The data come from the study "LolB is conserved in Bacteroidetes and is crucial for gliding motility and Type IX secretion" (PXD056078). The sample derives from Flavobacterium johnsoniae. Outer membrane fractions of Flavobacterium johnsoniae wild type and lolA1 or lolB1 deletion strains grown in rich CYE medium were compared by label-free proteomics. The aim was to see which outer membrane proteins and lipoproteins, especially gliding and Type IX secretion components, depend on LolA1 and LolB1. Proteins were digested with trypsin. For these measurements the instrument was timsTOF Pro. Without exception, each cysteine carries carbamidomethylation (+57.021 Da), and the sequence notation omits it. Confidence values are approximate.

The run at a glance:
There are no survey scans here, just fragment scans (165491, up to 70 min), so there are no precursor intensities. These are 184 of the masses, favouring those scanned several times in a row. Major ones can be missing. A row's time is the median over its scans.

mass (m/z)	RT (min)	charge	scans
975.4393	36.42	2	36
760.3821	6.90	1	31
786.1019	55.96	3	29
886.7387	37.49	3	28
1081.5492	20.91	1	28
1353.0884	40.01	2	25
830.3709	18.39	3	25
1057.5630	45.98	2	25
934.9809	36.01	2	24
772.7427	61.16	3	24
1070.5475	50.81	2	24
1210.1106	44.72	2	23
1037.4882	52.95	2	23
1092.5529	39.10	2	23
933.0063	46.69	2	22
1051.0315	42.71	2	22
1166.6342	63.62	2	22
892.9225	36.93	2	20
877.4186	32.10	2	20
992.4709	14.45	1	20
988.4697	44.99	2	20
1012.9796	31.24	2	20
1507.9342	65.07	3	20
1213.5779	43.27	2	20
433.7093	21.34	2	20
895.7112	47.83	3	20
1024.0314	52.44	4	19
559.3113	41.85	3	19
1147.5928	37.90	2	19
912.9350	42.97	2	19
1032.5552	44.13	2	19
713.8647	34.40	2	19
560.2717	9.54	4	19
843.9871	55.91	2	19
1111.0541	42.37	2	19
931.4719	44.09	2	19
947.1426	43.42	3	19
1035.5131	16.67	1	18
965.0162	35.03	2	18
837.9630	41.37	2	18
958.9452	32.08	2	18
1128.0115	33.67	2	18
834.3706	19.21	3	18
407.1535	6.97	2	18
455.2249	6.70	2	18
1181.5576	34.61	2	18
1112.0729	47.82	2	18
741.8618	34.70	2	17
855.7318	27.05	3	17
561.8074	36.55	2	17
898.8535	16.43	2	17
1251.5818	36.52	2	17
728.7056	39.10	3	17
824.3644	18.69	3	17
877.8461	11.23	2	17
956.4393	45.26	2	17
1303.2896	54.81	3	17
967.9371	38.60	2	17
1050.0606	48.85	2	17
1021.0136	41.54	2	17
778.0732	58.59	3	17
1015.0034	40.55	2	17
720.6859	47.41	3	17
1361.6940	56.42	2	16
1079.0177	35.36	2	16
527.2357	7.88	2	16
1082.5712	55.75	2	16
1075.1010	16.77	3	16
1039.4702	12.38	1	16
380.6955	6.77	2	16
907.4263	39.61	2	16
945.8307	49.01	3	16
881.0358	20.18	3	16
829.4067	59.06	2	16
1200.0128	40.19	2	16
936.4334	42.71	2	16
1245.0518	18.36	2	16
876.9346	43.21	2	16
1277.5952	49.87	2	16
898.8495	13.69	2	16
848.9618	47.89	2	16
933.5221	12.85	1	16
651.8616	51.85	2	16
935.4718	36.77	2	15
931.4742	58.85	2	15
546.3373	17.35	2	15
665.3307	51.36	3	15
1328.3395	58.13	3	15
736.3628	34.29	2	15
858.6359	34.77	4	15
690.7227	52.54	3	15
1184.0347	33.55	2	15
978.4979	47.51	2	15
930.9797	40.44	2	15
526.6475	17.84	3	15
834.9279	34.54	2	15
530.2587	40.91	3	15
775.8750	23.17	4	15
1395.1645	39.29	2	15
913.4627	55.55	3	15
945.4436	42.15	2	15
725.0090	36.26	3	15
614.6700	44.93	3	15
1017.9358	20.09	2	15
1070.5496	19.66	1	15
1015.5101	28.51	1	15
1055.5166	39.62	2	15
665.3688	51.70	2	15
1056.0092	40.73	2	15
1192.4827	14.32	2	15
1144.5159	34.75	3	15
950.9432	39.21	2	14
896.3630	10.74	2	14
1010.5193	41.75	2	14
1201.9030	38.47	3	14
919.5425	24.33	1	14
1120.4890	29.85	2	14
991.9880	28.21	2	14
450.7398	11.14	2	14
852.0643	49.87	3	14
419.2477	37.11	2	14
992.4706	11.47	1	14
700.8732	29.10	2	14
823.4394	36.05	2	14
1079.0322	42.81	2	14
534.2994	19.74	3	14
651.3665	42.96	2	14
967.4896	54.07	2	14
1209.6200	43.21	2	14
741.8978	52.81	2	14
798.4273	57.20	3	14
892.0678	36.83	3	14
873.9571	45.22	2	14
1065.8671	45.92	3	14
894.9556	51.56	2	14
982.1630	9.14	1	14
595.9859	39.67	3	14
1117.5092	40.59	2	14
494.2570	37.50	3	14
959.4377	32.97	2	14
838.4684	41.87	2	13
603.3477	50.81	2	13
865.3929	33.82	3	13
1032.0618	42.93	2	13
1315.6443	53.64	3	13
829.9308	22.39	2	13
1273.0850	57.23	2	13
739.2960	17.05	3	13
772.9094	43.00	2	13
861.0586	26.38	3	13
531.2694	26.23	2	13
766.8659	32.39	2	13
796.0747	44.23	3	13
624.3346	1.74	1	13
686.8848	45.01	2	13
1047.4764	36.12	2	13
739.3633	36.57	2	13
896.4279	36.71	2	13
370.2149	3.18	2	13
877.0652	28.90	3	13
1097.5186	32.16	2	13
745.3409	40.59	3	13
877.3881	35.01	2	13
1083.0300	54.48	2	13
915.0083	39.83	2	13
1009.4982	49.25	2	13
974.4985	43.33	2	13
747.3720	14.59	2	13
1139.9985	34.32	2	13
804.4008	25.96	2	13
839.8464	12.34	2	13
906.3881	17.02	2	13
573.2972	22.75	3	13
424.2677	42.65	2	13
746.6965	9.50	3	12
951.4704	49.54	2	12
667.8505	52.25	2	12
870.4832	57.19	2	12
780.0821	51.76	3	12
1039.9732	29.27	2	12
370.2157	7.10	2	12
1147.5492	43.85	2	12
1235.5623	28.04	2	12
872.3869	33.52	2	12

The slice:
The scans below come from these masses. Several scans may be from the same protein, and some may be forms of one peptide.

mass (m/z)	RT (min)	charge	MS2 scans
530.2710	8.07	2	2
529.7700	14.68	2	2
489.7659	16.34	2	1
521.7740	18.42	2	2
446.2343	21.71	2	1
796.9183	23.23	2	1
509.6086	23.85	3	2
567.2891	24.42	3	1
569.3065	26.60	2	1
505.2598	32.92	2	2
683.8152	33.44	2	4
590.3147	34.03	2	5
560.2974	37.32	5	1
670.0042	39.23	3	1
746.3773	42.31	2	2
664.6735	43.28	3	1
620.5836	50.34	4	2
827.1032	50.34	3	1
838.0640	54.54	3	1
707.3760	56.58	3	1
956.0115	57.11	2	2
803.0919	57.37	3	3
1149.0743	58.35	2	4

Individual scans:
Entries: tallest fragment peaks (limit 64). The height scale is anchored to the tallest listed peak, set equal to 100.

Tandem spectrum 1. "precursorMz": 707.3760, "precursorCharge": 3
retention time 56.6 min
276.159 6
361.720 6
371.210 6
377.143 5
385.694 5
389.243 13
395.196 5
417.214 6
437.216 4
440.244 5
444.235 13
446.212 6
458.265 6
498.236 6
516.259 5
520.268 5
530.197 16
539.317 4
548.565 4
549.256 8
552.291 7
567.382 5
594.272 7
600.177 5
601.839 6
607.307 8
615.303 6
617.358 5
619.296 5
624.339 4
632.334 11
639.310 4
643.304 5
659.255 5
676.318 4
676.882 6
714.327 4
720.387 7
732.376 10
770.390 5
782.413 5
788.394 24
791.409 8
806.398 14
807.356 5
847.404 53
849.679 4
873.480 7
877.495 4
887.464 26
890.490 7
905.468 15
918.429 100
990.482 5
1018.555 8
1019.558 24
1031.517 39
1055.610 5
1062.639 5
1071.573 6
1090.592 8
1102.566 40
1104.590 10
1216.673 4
Ions assigned: {"918.429": "y8", "847.404": "y7", "1102.566": "y10", "1031.517": "y9", "887.464": "b9-18", "788.394": "b8-18", "905.468": "b9", "806.398": "b8", "389.243": "y3", "632.334": "b6", "732.376": "y6", "1018.555": "b10", "615.303": "b6-17", "1071.573": "b11-18", "276.159": "y2", "617.358": "y5", "516.259": "y9^2"}
What it could be:
#1 VAQYGISSVIALADDDLIEK: firm
From: Uncharacterized protein (Fjoh_0504, A5FMM2)

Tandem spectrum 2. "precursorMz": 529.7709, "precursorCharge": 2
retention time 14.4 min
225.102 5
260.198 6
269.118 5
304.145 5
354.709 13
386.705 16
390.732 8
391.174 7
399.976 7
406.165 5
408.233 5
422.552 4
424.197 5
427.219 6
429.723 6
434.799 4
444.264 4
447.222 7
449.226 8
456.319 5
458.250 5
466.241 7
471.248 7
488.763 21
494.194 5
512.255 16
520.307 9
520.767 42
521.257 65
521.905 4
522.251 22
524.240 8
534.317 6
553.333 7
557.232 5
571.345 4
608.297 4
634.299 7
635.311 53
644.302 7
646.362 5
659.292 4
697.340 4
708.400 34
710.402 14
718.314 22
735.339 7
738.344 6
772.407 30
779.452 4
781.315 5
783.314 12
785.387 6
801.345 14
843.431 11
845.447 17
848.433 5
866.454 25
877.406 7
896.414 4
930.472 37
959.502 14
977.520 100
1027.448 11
Ions assigned: {"521.257": "precursor-17^2", "520.767": "precursor-18^2", "930.472": "y8", "708.400": "y6-64", "772.407": "y6", "386.705": "y6^2", "843.431": "y7", "520.307": "y4", "735.339": "b7-64", "391.174": "b7-18^2", "634.299": "b6-18", "260.198": "y2", "424.197": "b4", "781.315": "b7-18", "456.319": "y4-64", "571.345": "y5-64"}
What it could be:
#1 QSAHDLM[Oxidation]IK: firm
From: Uncharacterized protein (Fjoh_0504, A5FMM2)

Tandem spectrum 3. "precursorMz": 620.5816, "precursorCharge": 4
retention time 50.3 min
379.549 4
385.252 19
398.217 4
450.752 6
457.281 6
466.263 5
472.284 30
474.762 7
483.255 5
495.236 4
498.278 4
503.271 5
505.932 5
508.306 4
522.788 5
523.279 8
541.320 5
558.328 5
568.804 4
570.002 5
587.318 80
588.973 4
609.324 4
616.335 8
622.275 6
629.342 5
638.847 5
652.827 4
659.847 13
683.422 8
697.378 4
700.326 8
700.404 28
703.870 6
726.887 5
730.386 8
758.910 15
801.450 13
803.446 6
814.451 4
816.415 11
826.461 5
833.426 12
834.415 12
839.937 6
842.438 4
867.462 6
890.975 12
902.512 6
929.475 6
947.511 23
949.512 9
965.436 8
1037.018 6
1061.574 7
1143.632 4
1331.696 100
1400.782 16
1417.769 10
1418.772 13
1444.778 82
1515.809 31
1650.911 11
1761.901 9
Ions assigned: {"1331.696": "b12", "1444.778": "b13", "587.318": "y5", "1515.809": "b14", "472.284": "y4", "700.404": "y6", "947.511": "b8", "385.252": "y3", "659.847": "y12-18^2", "801.450": "y7", "1418.772": "y13-18 iso1", "834.415": "b7", "816.415": "b7-18", "1417.769": "y13-18", "1761.901": "b16-18", "616.335": "precursor-17^4", "839.937": "b15^2", "522.788": "b9^2", "814.451": "y15-18^2", "697.378": "b6", "1143.632": "b10", "398.217": "int. FHI", "498.278": "int. PVMGL"}
What it could be:
#1 TPLHTFHIPVMGLAYTIDSPIR: firm
From: Uncharacterized protein (Fjoh_0504, A5FMM2)

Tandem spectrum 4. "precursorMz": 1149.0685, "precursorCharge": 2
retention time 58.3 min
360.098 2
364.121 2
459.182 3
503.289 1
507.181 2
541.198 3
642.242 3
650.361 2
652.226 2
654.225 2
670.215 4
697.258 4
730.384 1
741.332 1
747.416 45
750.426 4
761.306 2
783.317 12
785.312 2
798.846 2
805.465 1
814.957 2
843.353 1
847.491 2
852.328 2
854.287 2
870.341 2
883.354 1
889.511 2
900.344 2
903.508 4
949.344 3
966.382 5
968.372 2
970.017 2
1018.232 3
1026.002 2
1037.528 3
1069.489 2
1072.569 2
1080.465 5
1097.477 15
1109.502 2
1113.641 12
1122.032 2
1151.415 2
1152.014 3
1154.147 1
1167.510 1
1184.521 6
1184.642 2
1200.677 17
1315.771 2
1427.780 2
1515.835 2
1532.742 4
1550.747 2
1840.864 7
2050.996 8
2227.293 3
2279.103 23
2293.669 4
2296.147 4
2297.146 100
Ions assigned: {"2297.146": "precursor", "747.416": "y6", "1200.677": "y11", "1097.477": "b9", "783.317": "b6", "1113.641": "y10", "1184.521": "b10", "1080.465": "b9-17", "966.382": "b8-18", "1532.742": "b14-18", "903.508": "y8", "1550.747": "b14", "852.328": "b7-18", "652.226": "b5-18", "1427.780": "y13", "507.181": "b4", "870.341": "b7", "650.361": "y5", "1069.489": "a9", "360.098": "b3", "805.465": "y15-18^2", "503.289": "y4", "730.384": "y6-17"}
What it could be:
#1 EDDFYLSNISPLGVPFNTLR: firm
From: Uncharacterized protein (Fjoh_0504, A5FMM2)

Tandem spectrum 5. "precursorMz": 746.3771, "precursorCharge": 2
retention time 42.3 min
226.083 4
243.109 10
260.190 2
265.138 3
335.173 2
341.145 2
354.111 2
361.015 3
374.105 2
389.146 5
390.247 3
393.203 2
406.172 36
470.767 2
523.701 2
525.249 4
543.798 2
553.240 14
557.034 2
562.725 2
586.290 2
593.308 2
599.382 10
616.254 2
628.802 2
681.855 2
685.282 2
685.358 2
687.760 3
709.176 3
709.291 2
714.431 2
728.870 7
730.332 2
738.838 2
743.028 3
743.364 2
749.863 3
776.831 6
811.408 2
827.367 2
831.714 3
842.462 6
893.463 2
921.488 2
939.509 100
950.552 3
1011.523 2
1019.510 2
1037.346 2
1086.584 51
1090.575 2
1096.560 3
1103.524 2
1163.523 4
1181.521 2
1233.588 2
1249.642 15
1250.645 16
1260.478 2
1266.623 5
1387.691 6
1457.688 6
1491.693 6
Ions assigned: {"939.509": "y8", "1086.584": "y9", "406.172": "b3", "1250.645": "y10 iso1", "1249.642": "y10", "553.240": "b4", "243.109": "b2", "599.382": "y5", "842.462": "y7", "389.146": "b3-17", "525.249": "a4", "226.083": "b2-17", "921.488": "y8-18", "1103.524": "b9", "543.798": "y9^2", "341.145": "int. PEN"}
What it could be:
#1 NQYFPENPLELK: firm
From: Uncharacterized protein (Fjoh_0504, A5FMM2)

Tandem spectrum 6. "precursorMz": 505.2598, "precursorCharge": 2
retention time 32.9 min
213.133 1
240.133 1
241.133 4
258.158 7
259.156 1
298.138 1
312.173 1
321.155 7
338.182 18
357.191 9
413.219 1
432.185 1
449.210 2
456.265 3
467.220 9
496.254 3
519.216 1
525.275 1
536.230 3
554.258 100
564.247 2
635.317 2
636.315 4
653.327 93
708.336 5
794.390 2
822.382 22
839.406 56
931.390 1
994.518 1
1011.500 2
Ions assigned: {"554.258": "y4", "653.327": "y5", "839.406": "y6", "822.382": "y6-17", "338.182": "y2", "357.191": "b3", "467.220": "y3", "321.155": "y2-17", "496.254": "precursor-18^2", "456.265": "b4", "449.210": "y3-18", "635.317": "y5-18", "525.275": "b5-18"}
What it could be:
#1 GLWVSEYR: firm
From: Uncharacterized protein (Fjoh_0504, A5FMM2)

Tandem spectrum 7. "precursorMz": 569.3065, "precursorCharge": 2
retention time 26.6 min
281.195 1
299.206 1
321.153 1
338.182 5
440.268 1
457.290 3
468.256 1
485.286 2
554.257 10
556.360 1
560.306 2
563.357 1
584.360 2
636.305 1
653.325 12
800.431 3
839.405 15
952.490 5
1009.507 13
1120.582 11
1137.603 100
Relative to scan 6, the neutral mass is about 128.09 Da heavier. Recurring here: scan 6's y2, y4, y5 and y6. Moved by the same mass: scan 6's b3 to 485.286 (b4 here), b4 to 584.360 (b5 here).
Ions assigned: {"1137.603": "precursor", "839.405": "y6", "1009.507": "y8", "653.325": "y5", "554.257": "y4", "338.182": "y2", "952.490": "y7", "800.431": "b7", "457.290": "a4", "584.360": "b5", "485.286": "b4", "560.306": "precursor-18^2", "556.360": "a5", "468.256": "b4-17", "299.206": "b3", "636.305": "y5-17", "281.195": "b3-18", "321.153": "y2-17"}
What it could be:
#1 KGLWVSEYR: firm
From: Uncharacterized protein (Fjoh_0504, A5FMM2)

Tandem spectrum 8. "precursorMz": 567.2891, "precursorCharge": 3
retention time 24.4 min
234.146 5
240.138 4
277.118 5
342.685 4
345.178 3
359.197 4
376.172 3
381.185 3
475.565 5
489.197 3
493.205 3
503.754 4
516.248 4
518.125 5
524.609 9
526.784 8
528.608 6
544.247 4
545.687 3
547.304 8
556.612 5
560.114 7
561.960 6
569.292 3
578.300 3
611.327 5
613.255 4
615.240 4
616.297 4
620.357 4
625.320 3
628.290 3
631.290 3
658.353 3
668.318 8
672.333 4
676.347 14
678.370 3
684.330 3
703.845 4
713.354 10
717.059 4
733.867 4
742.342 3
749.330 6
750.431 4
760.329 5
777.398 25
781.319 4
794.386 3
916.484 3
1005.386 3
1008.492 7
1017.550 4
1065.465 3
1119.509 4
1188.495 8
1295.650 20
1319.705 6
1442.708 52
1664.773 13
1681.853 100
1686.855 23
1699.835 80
Ions assigned: {"1442.708": "y12", "777.398": "y7", "1295.650": "y11", "676.347": "y6", "713.354": "y12-17^2", "547.304": "y5", "526.784": "y9^2", "234.146": "y2", "733.867": "b12^2", "516.248": "b4-18", "240.138": "b2-18", "503.754": "b8-18^2", "345.178": "y3-18", "658.353": "y6-18", "625.320": "b10-17^2"}
What it could be:
#1 EKFENFKTELAESK: firm
From: Uncharacterized protein (Fjoh_0504, A5FMM2)

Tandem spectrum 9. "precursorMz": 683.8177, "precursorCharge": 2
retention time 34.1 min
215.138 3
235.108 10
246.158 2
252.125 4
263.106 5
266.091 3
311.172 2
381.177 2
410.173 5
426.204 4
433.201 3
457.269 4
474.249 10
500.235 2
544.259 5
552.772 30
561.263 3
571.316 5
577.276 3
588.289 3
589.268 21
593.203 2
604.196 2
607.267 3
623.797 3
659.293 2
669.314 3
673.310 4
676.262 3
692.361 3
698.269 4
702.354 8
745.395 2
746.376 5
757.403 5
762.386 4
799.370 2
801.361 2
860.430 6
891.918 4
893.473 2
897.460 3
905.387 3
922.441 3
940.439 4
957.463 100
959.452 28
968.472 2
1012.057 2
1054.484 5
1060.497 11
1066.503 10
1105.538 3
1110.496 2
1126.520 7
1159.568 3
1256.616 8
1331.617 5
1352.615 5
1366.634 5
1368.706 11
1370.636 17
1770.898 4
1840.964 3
Ions assigned: {"957.463": "y8", "552.772": "y9^2", "235.108": "a2", "410.173": "b3", "544.259": "y9-17^2", "1366.634": "precursor", "746.376": "y6", "263.106": "b2", "940.439": "y8-17"}
What it could be:
#1 DFFPNENNELK: good
From: Uncharacterized protein (Fjoh_0504, A5FMM2)

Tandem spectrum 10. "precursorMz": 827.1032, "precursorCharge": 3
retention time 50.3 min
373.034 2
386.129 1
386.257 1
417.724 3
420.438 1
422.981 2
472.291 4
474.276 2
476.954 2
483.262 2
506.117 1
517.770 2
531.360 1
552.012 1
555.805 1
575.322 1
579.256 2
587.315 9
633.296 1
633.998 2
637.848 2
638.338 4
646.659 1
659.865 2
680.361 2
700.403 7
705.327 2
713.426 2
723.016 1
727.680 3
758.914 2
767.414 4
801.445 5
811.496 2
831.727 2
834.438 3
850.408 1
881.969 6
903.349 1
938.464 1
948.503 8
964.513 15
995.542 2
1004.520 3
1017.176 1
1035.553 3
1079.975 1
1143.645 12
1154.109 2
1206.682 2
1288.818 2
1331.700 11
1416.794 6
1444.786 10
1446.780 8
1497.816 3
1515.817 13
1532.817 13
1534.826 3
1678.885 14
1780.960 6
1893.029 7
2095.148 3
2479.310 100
Same neutral mass as scan 3, at another charge and at about the same time. The peaks in common include that scan's b10, b12, b13, b14, y4, y5, y6 and y7.
Ions assigned: {"964.513": "y8", "1678.885": "b15", "1532.817": "y14", "1515.817": "b14", "1143.645": "b10", "1331.700": "b12", "1444.786": "b13", "587.315": "y5", "1893.029": "b17", "700.403": "y6", "1416.794": "a13", "801.445": "y7", "472.291": "y4", "1004.520": "b18^2", "1035.553": "y9", "1497.816": "b14-18", "834.438": "b7", "417.724": "b7^2", "637.848": "b11^2", "995.542": "b18-18^2"}
What it could be:
#1 TPLHTFHIPVMGLAYTIDSPIR: good
From: Uncharacterized protein (Fjoh_0504, A5FMM2)

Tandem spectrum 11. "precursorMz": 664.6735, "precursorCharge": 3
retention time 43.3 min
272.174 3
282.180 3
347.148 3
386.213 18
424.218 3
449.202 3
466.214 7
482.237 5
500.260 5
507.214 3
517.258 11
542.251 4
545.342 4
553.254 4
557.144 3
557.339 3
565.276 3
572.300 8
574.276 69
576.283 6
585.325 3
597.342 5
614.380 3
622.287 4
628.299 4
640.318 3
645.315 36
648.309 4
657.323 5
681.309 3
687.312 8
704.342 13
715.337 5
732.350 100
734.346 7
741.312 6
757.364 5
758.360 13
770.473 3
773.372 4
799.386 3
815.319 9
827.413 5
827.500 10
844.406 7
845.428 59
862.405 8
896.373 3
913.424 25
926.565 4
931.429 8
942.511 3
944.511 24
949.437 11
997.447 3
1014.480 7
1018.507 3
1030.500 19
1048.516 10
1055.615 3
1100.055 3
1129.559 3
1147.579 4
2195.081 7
Ions assigned: {"732.350": "y7", "574.276": "y5", "845.428": "y8", "645.315": "y6", "944.511": "y9", "1030.500": "b11-18", "386.213": "y3", "758.360": "b8-17", "704.342": "b7", "517.258": "y4", "949.437": "b10", "1048.516": "b11", "687.312": "b7-17", "862.405": "b9", "931.429": "b10-18", "844.406": "b9-18", "827.413": "y8-18", "757.364": "b8-18", "1147.579": "b12", "628.299": "y6-17", "272.174": "y2", "1129.559": "b12-18"}
What it could be:
#1 GFANSNLASSVVLSAGMNPR: firm
From: Uncharacterized protein (Fjoh_0504, A5FMM2)

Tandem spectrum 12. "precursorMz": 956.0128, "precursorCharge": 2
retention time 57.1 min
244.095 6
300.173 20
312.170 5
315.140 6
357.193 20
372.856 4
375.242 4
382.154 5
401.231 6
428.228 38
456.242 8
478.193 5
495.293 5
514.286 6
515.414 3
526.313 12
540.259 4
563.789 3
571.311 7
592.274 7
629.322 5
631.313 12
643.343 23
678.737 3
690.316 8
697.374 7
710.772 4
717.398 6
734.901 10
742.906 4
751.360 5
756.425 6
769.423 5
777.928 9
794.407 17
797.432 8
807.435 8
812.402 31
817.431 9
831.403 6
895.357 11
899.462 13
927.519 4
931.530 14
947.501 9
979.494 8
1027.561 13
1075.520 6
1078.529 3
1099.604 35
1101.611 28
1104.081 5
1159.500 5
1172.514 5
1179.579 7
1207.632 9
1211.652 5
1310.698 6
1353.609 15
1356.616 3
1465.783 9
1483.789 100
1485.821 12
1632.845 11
Ions assigned: none made
What it could be: unidentified

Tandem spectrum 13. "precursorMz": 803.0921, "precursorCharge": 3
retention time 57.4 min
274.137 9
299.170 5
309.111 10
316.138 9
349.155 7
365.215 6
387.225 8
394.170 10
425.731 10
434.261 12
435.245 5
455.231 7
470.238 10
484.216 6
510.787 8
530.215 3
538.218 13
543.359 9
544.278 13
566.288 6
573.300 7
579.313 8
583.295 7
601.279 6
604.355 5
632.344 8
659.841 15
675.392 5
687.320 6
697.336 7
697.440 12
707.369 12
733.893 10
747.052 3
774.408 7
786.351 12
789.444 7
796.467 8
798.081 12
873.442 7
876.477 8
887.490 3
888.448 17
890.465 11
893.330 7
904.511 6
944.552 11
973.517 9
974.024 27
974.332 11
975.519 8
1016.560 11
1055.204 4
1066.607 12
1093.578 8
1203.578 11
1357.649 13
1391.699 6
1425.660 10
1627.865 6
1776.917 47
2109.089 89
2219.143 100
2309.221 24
Ions assigned: {"2219.143": "y20-18", "2109.089": "y19", "888.448": "y16^2", "659.841": "y11^2", "434.261": "y3", "973.517": "y18^2", "632.344": "b6", "387.225": "int. ISSV", "299.170": "b3"}
What it could be:
#1 VAQYGISSVIALADDDLIEKMR: tentative
From: Uncharacterized protein (Fjoh_0504, A5FMM2), if the peptide is right

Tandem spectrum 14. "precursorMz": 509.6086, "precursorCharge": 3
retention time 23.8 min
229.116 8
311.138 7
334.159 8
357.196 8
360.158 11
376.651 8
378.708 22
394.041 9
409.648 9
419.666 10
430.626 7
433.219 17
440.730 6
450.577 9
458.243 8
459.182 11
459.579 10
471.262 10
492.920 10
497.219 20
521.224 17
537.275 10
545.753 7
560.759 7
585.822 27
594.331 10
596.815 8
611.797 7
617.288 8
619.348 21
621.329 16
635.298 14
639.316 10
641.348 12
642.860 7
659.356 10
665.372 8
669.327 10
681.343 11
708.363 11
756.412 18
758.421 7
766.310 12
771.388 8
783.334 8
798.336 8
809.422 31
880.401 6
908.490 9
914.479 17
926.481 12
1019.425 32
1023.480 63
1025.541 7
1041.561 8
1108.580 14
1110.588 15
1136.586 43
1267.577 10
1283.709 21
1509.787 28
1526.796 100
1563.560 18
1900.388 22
Ions assigned: {"1526.796": "precursor", "1023.480": "b9", "1136.586": "b10", "809.422": "y7-18", "585.822": "y10^2", "378.708": "y6^2", "619.348": "y5", "1283.709": "y11", "497.219": "int. HDLM", "756.412": "y6", "914.479": "y8", "1108.580": "a10", "360.158": "int. DLM", "471.262": "y12^3", "771.388": "b7"}
What it could be:
#1 DQLKQSAHDLMIK: firm
From: Uncharacterized protein (Fjoh_0504, A5FMM2)

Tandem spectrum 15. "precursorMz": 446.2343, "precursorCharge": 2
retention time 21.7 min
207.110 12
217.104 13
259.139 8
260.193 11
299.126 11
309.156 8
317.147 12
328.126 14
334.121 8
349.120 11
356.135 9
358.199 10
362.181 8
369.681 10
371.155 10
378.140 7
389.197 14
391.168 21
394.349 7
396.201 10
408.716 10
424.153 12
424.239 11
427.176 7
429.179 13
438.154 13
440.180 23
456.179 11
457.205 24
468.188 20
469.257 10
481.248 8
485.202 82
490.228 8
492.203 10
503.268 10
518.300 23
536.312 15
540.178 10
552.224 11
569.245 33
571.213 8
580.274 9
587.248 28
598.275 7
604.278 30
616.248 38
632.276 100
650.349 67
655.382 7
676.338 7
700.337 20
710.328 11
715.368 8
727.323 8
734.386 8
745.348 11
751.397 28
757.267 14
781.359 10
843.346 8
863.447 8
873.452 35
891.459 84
Ions assigned: {"632.276": "b6", "891.459": "precursor", "485.202": "b5", "650.349": "y5", "751.397": "y6", "457.205": "a5", "518.300": "y4-18", "536.312": "y4", "260.193": "y2", "745.348": "b7", "408.716": "y7-18^2", "734.386": "y6-17"}
What it could be:
#1 GT[Dehydrated]TNEFLK: good
From: Uncharacterized protein (Fjoh_0504, A5FMM2)

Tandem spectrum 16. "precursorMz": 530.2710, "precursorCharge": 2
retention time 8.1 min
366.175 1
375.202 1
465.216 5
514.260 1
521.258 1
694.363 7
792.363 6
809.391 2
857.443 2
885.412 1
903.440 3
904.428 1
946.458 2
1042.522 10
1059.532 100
Ions assigned: {"1059.532": "precursor", "694.363": "y5", "792.363": "y6-17", "465.216": "y7-17^2", "946.458": "y7", "809.391": "y6", "521.258": "precursor-18^2", "885.412": "b7", "366.175": "b3", "375.202": "y3"}
What it could be:
#1 LHDYRAER: firm
From: Uncharacterized protein (Fjoh_0504, A5FMM2)

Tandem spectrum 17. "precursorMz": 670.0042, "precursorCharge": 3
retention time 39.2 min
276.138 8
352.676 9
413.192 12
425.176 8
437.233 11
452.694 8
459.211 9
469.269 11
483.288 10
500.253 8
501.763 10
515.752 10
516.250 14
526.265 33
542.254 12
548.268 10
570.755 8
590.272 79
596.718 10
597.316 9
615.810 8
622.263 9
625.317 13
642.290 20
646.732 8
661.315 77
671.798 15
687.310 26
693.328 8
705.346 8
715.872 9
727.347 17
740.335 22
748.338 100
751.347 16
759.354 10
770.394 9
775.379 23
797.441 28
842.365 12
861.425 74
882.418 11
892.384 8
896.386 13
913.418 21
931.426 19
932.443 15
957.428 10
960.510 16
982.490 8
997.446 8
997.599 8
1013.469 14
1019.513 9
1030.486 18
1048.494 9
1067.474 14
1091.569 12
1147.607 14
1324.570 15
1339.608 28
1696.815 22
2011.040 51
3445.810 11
Compared with scan 11, this peptide measures about 15.99 Da heavier. Recurring here: that scan's b11. Moved by the same mass: that scan's y5 to 590.272, y6 to 661.315, y7 to 748.338, y8 to 861.425, y9 to 960.510.
Ions assigned: {"748.338": "y7", "590.272": "y5", "661.315": "y6", "861.425": "y8", "687.310": "b7-17", "775.379": "b8", "931.426": "b10-18", "1030.486": "b11-18", "960.510": "y9", "597.316": "y6-64", "1048.494": "b11", "276.138": "b3"}
What it could be:
#1 GFANSNLASSVVLSAGM[Oxidation]NPR: good
From: Uncharacterized protein (Fjoh_0504, A5FMM2)

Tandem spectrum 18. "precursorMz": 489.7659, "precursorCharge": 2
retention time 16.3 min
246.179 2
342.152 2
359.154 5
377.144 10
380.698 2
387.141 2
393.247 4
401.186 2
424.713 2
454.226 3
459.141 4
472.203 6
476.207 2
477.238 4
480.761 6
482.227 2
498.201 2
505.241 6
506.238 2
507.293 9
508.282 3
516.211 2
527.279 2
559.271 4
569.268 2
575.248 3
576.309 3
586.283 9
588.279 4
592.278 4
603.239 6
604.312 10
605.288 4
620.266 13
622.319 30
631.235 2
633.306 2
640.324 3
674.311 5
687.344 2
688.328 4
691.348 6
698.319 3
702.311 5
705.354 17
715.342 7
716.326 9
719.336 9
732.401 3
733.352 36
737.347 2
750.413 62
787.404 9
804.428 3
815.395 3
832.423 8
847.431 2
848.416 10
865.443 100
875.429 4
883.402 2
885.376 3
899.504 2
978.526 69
Ions assigned: {"865.443": "y7", "978.526": "precursor", "750.413": "y6", "733.352": "b6", "622.319": "y5", "705.354": "a6", "377.144": "int. DNF", "848.416": "y7-17", "604.312": "y5-18", "716.326": "b6-17", "507.293": "y4", "586.283": "b5", "832.423": "b7", "715.342": "b6-18", "480.761": "precursor-18^2", "505.241": "int. KDNF", "359.154": "int. DKD", "605.288": "y5-17", "393.247": "y3", "804.428": "a7", "454.226": "b4-18", "815.395": "b7-17", "732.401": "y6-18", "246.179": "y2", "424.713": "y7-17^2", "847.431": "y7-18"}
What it could be:
#1 LDKDNFVK: firm
From: Uncharacterized protein (Fjoh_0504, A5FMM2)

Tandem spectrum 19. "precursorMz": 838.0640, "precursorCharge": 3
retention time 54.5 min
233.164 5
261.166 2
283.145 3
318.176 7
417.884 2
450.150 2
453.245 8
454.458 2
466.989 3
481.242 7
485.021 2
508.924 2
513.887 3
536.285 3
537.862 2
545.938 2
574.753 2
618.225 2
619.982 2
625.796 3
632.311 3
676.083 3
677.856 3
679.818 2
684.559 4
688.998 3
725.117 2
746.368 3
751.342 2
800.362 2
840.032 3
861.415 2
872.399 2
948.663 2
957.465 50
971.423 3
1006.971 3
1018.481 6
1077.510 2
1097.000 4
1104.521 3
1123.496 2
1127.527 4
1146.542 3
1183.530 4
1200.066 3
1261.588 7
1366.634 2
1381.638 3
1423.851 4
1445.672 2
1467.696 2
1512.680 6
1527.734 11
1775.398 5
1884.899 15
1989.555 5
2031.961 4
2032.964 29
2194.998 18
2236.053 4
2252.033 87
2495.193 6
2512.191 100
Ions assigned: {"2512.191": "precursor", "2252.033": "y18", "957.465": "y8", "2194.998": "y17", "1884.899": "y15", "481.242": "b4", "1261.588": "b10", "318.176": "b3", "1018.481": "b8", "233.164": "a2", "2031.961": "y16", "1183.530": "b19^2", "1104.521": "y9", "1200.066": "y19^2", "746.368": "y6", "1146.542": "b9", "1366.634": "y11"}
What it could be:
#1 LFGYFENFKDFFPNENNELK: firm
From: Uncharacterized protein (Fjoh_0504, A5FMM2)

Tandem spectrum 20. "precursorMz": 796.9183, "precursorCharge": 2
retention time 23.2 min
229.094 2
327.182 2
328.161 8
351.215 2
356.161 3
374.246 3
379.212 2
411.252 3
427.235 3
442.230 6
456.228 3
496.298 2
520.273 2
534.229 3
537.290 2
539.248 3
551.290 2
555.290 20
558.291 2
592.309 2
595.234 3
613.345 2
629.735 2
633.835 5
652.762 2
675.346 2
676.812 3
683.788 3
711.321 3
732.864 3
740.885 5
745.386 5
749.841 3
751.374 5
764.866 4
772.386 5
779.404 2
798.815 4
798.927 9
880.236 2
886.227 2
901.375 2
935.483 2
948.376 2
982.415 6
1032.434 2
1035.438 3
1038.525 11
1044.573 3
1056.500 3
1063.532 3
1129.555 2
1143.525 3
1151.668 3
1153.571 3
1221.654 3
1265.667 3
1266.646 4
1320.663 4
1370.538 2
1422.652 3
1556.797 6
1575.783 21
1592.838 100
Ions assigned: {"555.290": "b5", "1038.525": "y9", "328.161": "b3", "751.374": "b7-17", "1265.667": "y11", "411.252": "y3", "229.094": "b2"}
What it could be:
#1 NNVNINVNNSVHVR: good
From: Uncharacterized protein (SAMN05444388_10654, A0A1M5PTS3)

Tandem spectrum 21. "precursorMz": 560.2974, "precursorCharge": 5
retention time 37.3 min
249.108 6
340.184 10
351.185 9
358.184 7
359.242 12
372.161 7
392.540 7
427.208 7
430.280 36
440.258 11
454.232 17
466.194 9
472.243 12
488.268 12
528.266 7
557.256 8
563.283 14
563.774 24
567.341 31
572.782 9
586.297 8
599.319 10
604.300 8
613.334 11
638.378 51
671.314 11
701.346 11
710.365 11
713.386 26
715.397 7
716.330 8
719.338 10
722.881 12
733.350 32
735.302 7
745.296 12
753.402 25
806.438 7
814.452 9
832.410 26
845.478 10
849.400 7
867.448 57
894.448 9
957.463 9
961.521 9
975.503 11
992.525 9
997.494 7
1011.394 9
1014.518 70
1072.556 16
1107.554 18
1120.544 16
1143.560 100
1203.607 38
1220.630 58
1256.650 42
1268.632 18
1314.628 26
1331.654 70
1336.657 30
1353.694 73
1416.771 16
Ions assigned: {"1143.560": "y10", "1353.694": "y12", "1014.518": "y9", "1331.654": "b11", "867.448": "y8", "638.378": "y6", "1256.650": "y11", "1203.607": "b10", "430.280": "y4", "733.350": "b6", "567.341": "y5", "1336.657": "y12-17", "1314.628": "b11-17", "753.402": "y7", "563.774": "y10-17^2", "1107.554": "b19-17^2", "454.232": "b4-18", "563.283": "y10-18^2", "472.243": "b4", "359.242": "y3", "722.881": "b12^2", "340.184": "b3-17", "716.330": "b6-17", "997.494": "y9-17"}
What it could be:
#1 LDKDNFVKNEQLPIEFNDAHAALR: good
From: Uncharacterized protein (Fjoh_0504, A5FMM2)

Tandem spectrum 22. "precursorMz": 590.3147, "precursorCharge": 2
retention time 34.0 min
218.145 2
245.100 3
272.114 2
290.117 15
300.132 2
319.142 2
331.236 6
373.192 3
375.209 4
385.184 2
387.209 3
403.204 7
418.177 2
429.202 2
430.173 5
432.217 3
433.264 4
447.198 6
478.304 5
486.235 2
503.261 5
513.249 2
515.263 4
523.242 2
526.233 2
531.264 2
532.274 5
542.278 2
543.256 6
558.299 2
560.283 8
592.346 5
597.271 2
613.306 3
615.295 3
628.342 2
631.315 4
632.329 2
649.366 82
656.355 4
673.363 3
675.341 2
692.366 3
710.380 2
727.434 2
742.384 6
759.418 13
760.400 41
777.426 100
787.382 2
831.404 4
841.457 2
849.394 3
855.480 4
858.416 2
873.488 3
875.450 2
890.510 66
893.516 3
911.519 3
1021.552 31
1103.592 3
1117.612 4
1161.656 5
Ions assigned: {"777.426": "y7", "649.366": "y6", "890.510": "y8", "760.400": "y7-17", "1021.552": "y9", "290.117": "b3", "403.204": "b4", "447.198": "int. QGNF", "331.236": "y3", "478.304": "y4", "592.346": "y5", "375.209": "a4", "873.488": "y8-17", "373.192": "int. MIQ", "849.394": "b8", "531.264": "b5", "300.132": "int. QGN", "513.249": "b5-18", "319.142": "int. GNF"}
What it could be:
#1 SAMIQGNFLAK: firm
From: Uncharacterized protein (Fjoh_0504, A5FMM2)

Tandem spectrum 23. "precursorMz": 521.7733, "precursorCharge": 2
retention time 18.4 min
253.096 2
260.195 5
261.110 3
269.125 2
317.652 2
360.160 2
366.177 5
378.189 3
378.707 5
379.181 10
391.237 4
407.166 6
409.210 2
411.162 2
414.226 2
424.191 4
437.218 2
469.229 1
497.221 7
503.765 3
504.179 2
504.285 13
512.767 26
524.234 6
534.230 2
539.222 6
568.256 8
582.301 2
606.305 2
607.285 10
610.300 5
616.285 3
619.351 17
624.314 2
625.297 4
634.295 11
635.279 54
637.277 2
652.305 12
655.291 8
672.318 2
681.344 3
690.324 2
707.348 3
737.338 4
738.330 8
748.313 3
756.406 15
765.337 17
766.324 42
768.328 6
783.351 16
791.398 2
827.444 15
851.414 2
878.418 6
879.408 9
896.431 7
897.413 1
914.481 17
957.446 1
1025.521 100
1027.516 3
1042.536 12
Against scan 2, this peptide measures about 16.00 Da lighter. The peaks in common include that scan's b4 and y2. Moved by the same mass, divided by the ion's charge: scan 2's y6 to 756.406, y6^2 to 378.707, y7 to 827.444, y8 to 914.481.
Ions assigned: {"635.279": "b6-17", "766.324": "b7-17", "512.767": "precursor-18^2", "765.337": "b7-18", "619.351": "y5", "914.481": "y8", "783.351": "b7", "827.444": "y7", "756.406": "y6", "652.305": "b6", "1042.536": "precursor", "634.295": "b6-18", "879.408": "b8-17", "497.221": "int. HDLM", "896.431": "b8", "539.222": "b5", "878.418": "b8-18", "407.166": "b4-17", "260.195": "y2", "366.177": "int. HDL", "378.707": "y6^2", "424.191": "b4", "391.237": "y3", "261.110": "b5-18^2", "317.652": "b6-18^2", "414.226": "y7^2", "360.160": "int. DLM", "269.125": "b3-18", "624.314": "a6", "411.162": "int. SAHD"}
What it could be:
#1 QSAHDLMIK: firm
From: Uncharacterized protein (Fjoh_0504, A5FMM2)

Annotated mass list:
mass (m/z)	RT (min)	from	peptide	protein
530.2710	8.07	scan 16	LHDYRAER	Uncharacterized protein (A5FMM2)
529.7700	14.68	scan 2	QSAHDLM[Oxidation]IK	Uncharacterized protein (A5FMM2)
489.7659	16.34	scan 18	LDKDNFVK	Uncharacterized protein (A5FMM2)
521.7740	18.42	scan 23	QSAHDLMIK	Uncharacterized protein (A5FMM2)
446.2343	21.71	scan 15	GT[Dehydrated]TNEFLK	Uncharacterized protein (A5FMM2)
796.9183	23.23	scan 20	NNVNINVNNSVHVR	Uncharacterized protein (A0A1M5PTS3)
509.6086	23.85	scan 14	DQLKQSAHDLMIK	Uncharacterized protein (A5FMM2)
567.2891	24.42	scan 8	EKFENFKTELAESK	Uncharacterized protein (A5FMM2)
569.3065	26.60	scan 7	KGLWVSEYR	Uncharacterized protein (A5FMM2)
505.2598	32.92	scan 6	GLWVSEYR	Uncharacterized protein (A5FMM2)
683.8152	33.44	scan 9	DFFPNENNELK	Uncharacterized protein (A5FMM2)
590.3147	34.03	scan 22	SAMIQGNFLAK	Uncharacterized protein (A5FMM2)
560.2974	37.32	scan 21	LDKDNFVKNEQLPIEFNDAHAALR	Uncharacterized protein (A5FMM2)
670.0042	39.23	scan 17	GFANSNLASSVVLSAGM[Oxidation]NPR	Uncharacterized protein (A5FMM2)
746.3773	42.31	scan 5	NQYFPENPLELK	Uncharacterized protein (A5FMM2)
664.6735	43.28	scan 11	GFANSNLASSVVLSAGMNPR	Uncharacterized protein (A5FMM2)
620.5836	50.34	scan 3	TPLHTFHIPVMGLAYTIDSPIR	Uncharacterized protein (A5FMM2)
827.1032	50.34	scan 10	TPLHTFHIPVMGLAYTIDSPIR	Uncharacterized protein (A5FMM2)
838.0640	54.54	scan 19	LFGYFENFKDFFPNENNELK	Uncharacterized protein (A5FMM2)
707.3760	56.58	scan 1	VAQYGISSVIALADDDLIEK	Uncharacterized protein (A5FMM2)
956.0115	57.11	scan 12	unassigned	-
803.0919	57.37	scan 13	VAQYGISSVIALADDDLIEKMR (uncertain)	Uncharacterized protein (A5FMM2), if the peptide is right
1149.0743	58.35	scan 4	EDDFYLSNISPLGVPFNTLR	Uncharacterized protein (A5FMM2)

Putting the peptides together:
- Scans 1, 2, 3, 4, 5, 6, 7, 8, 9, 10, 11, 14, 15, 16, 17, 18, 19, 21, 22 and 23: 17 peptides of Uncharacterized protein (Fjoh_0504, A5FMM2). These scans cover residues 4-45, 65-72, 86-99, 154-217, 229-248, 279-291, 297-308 and 361-388 of its 602 residues. Scan 13 may belong here too.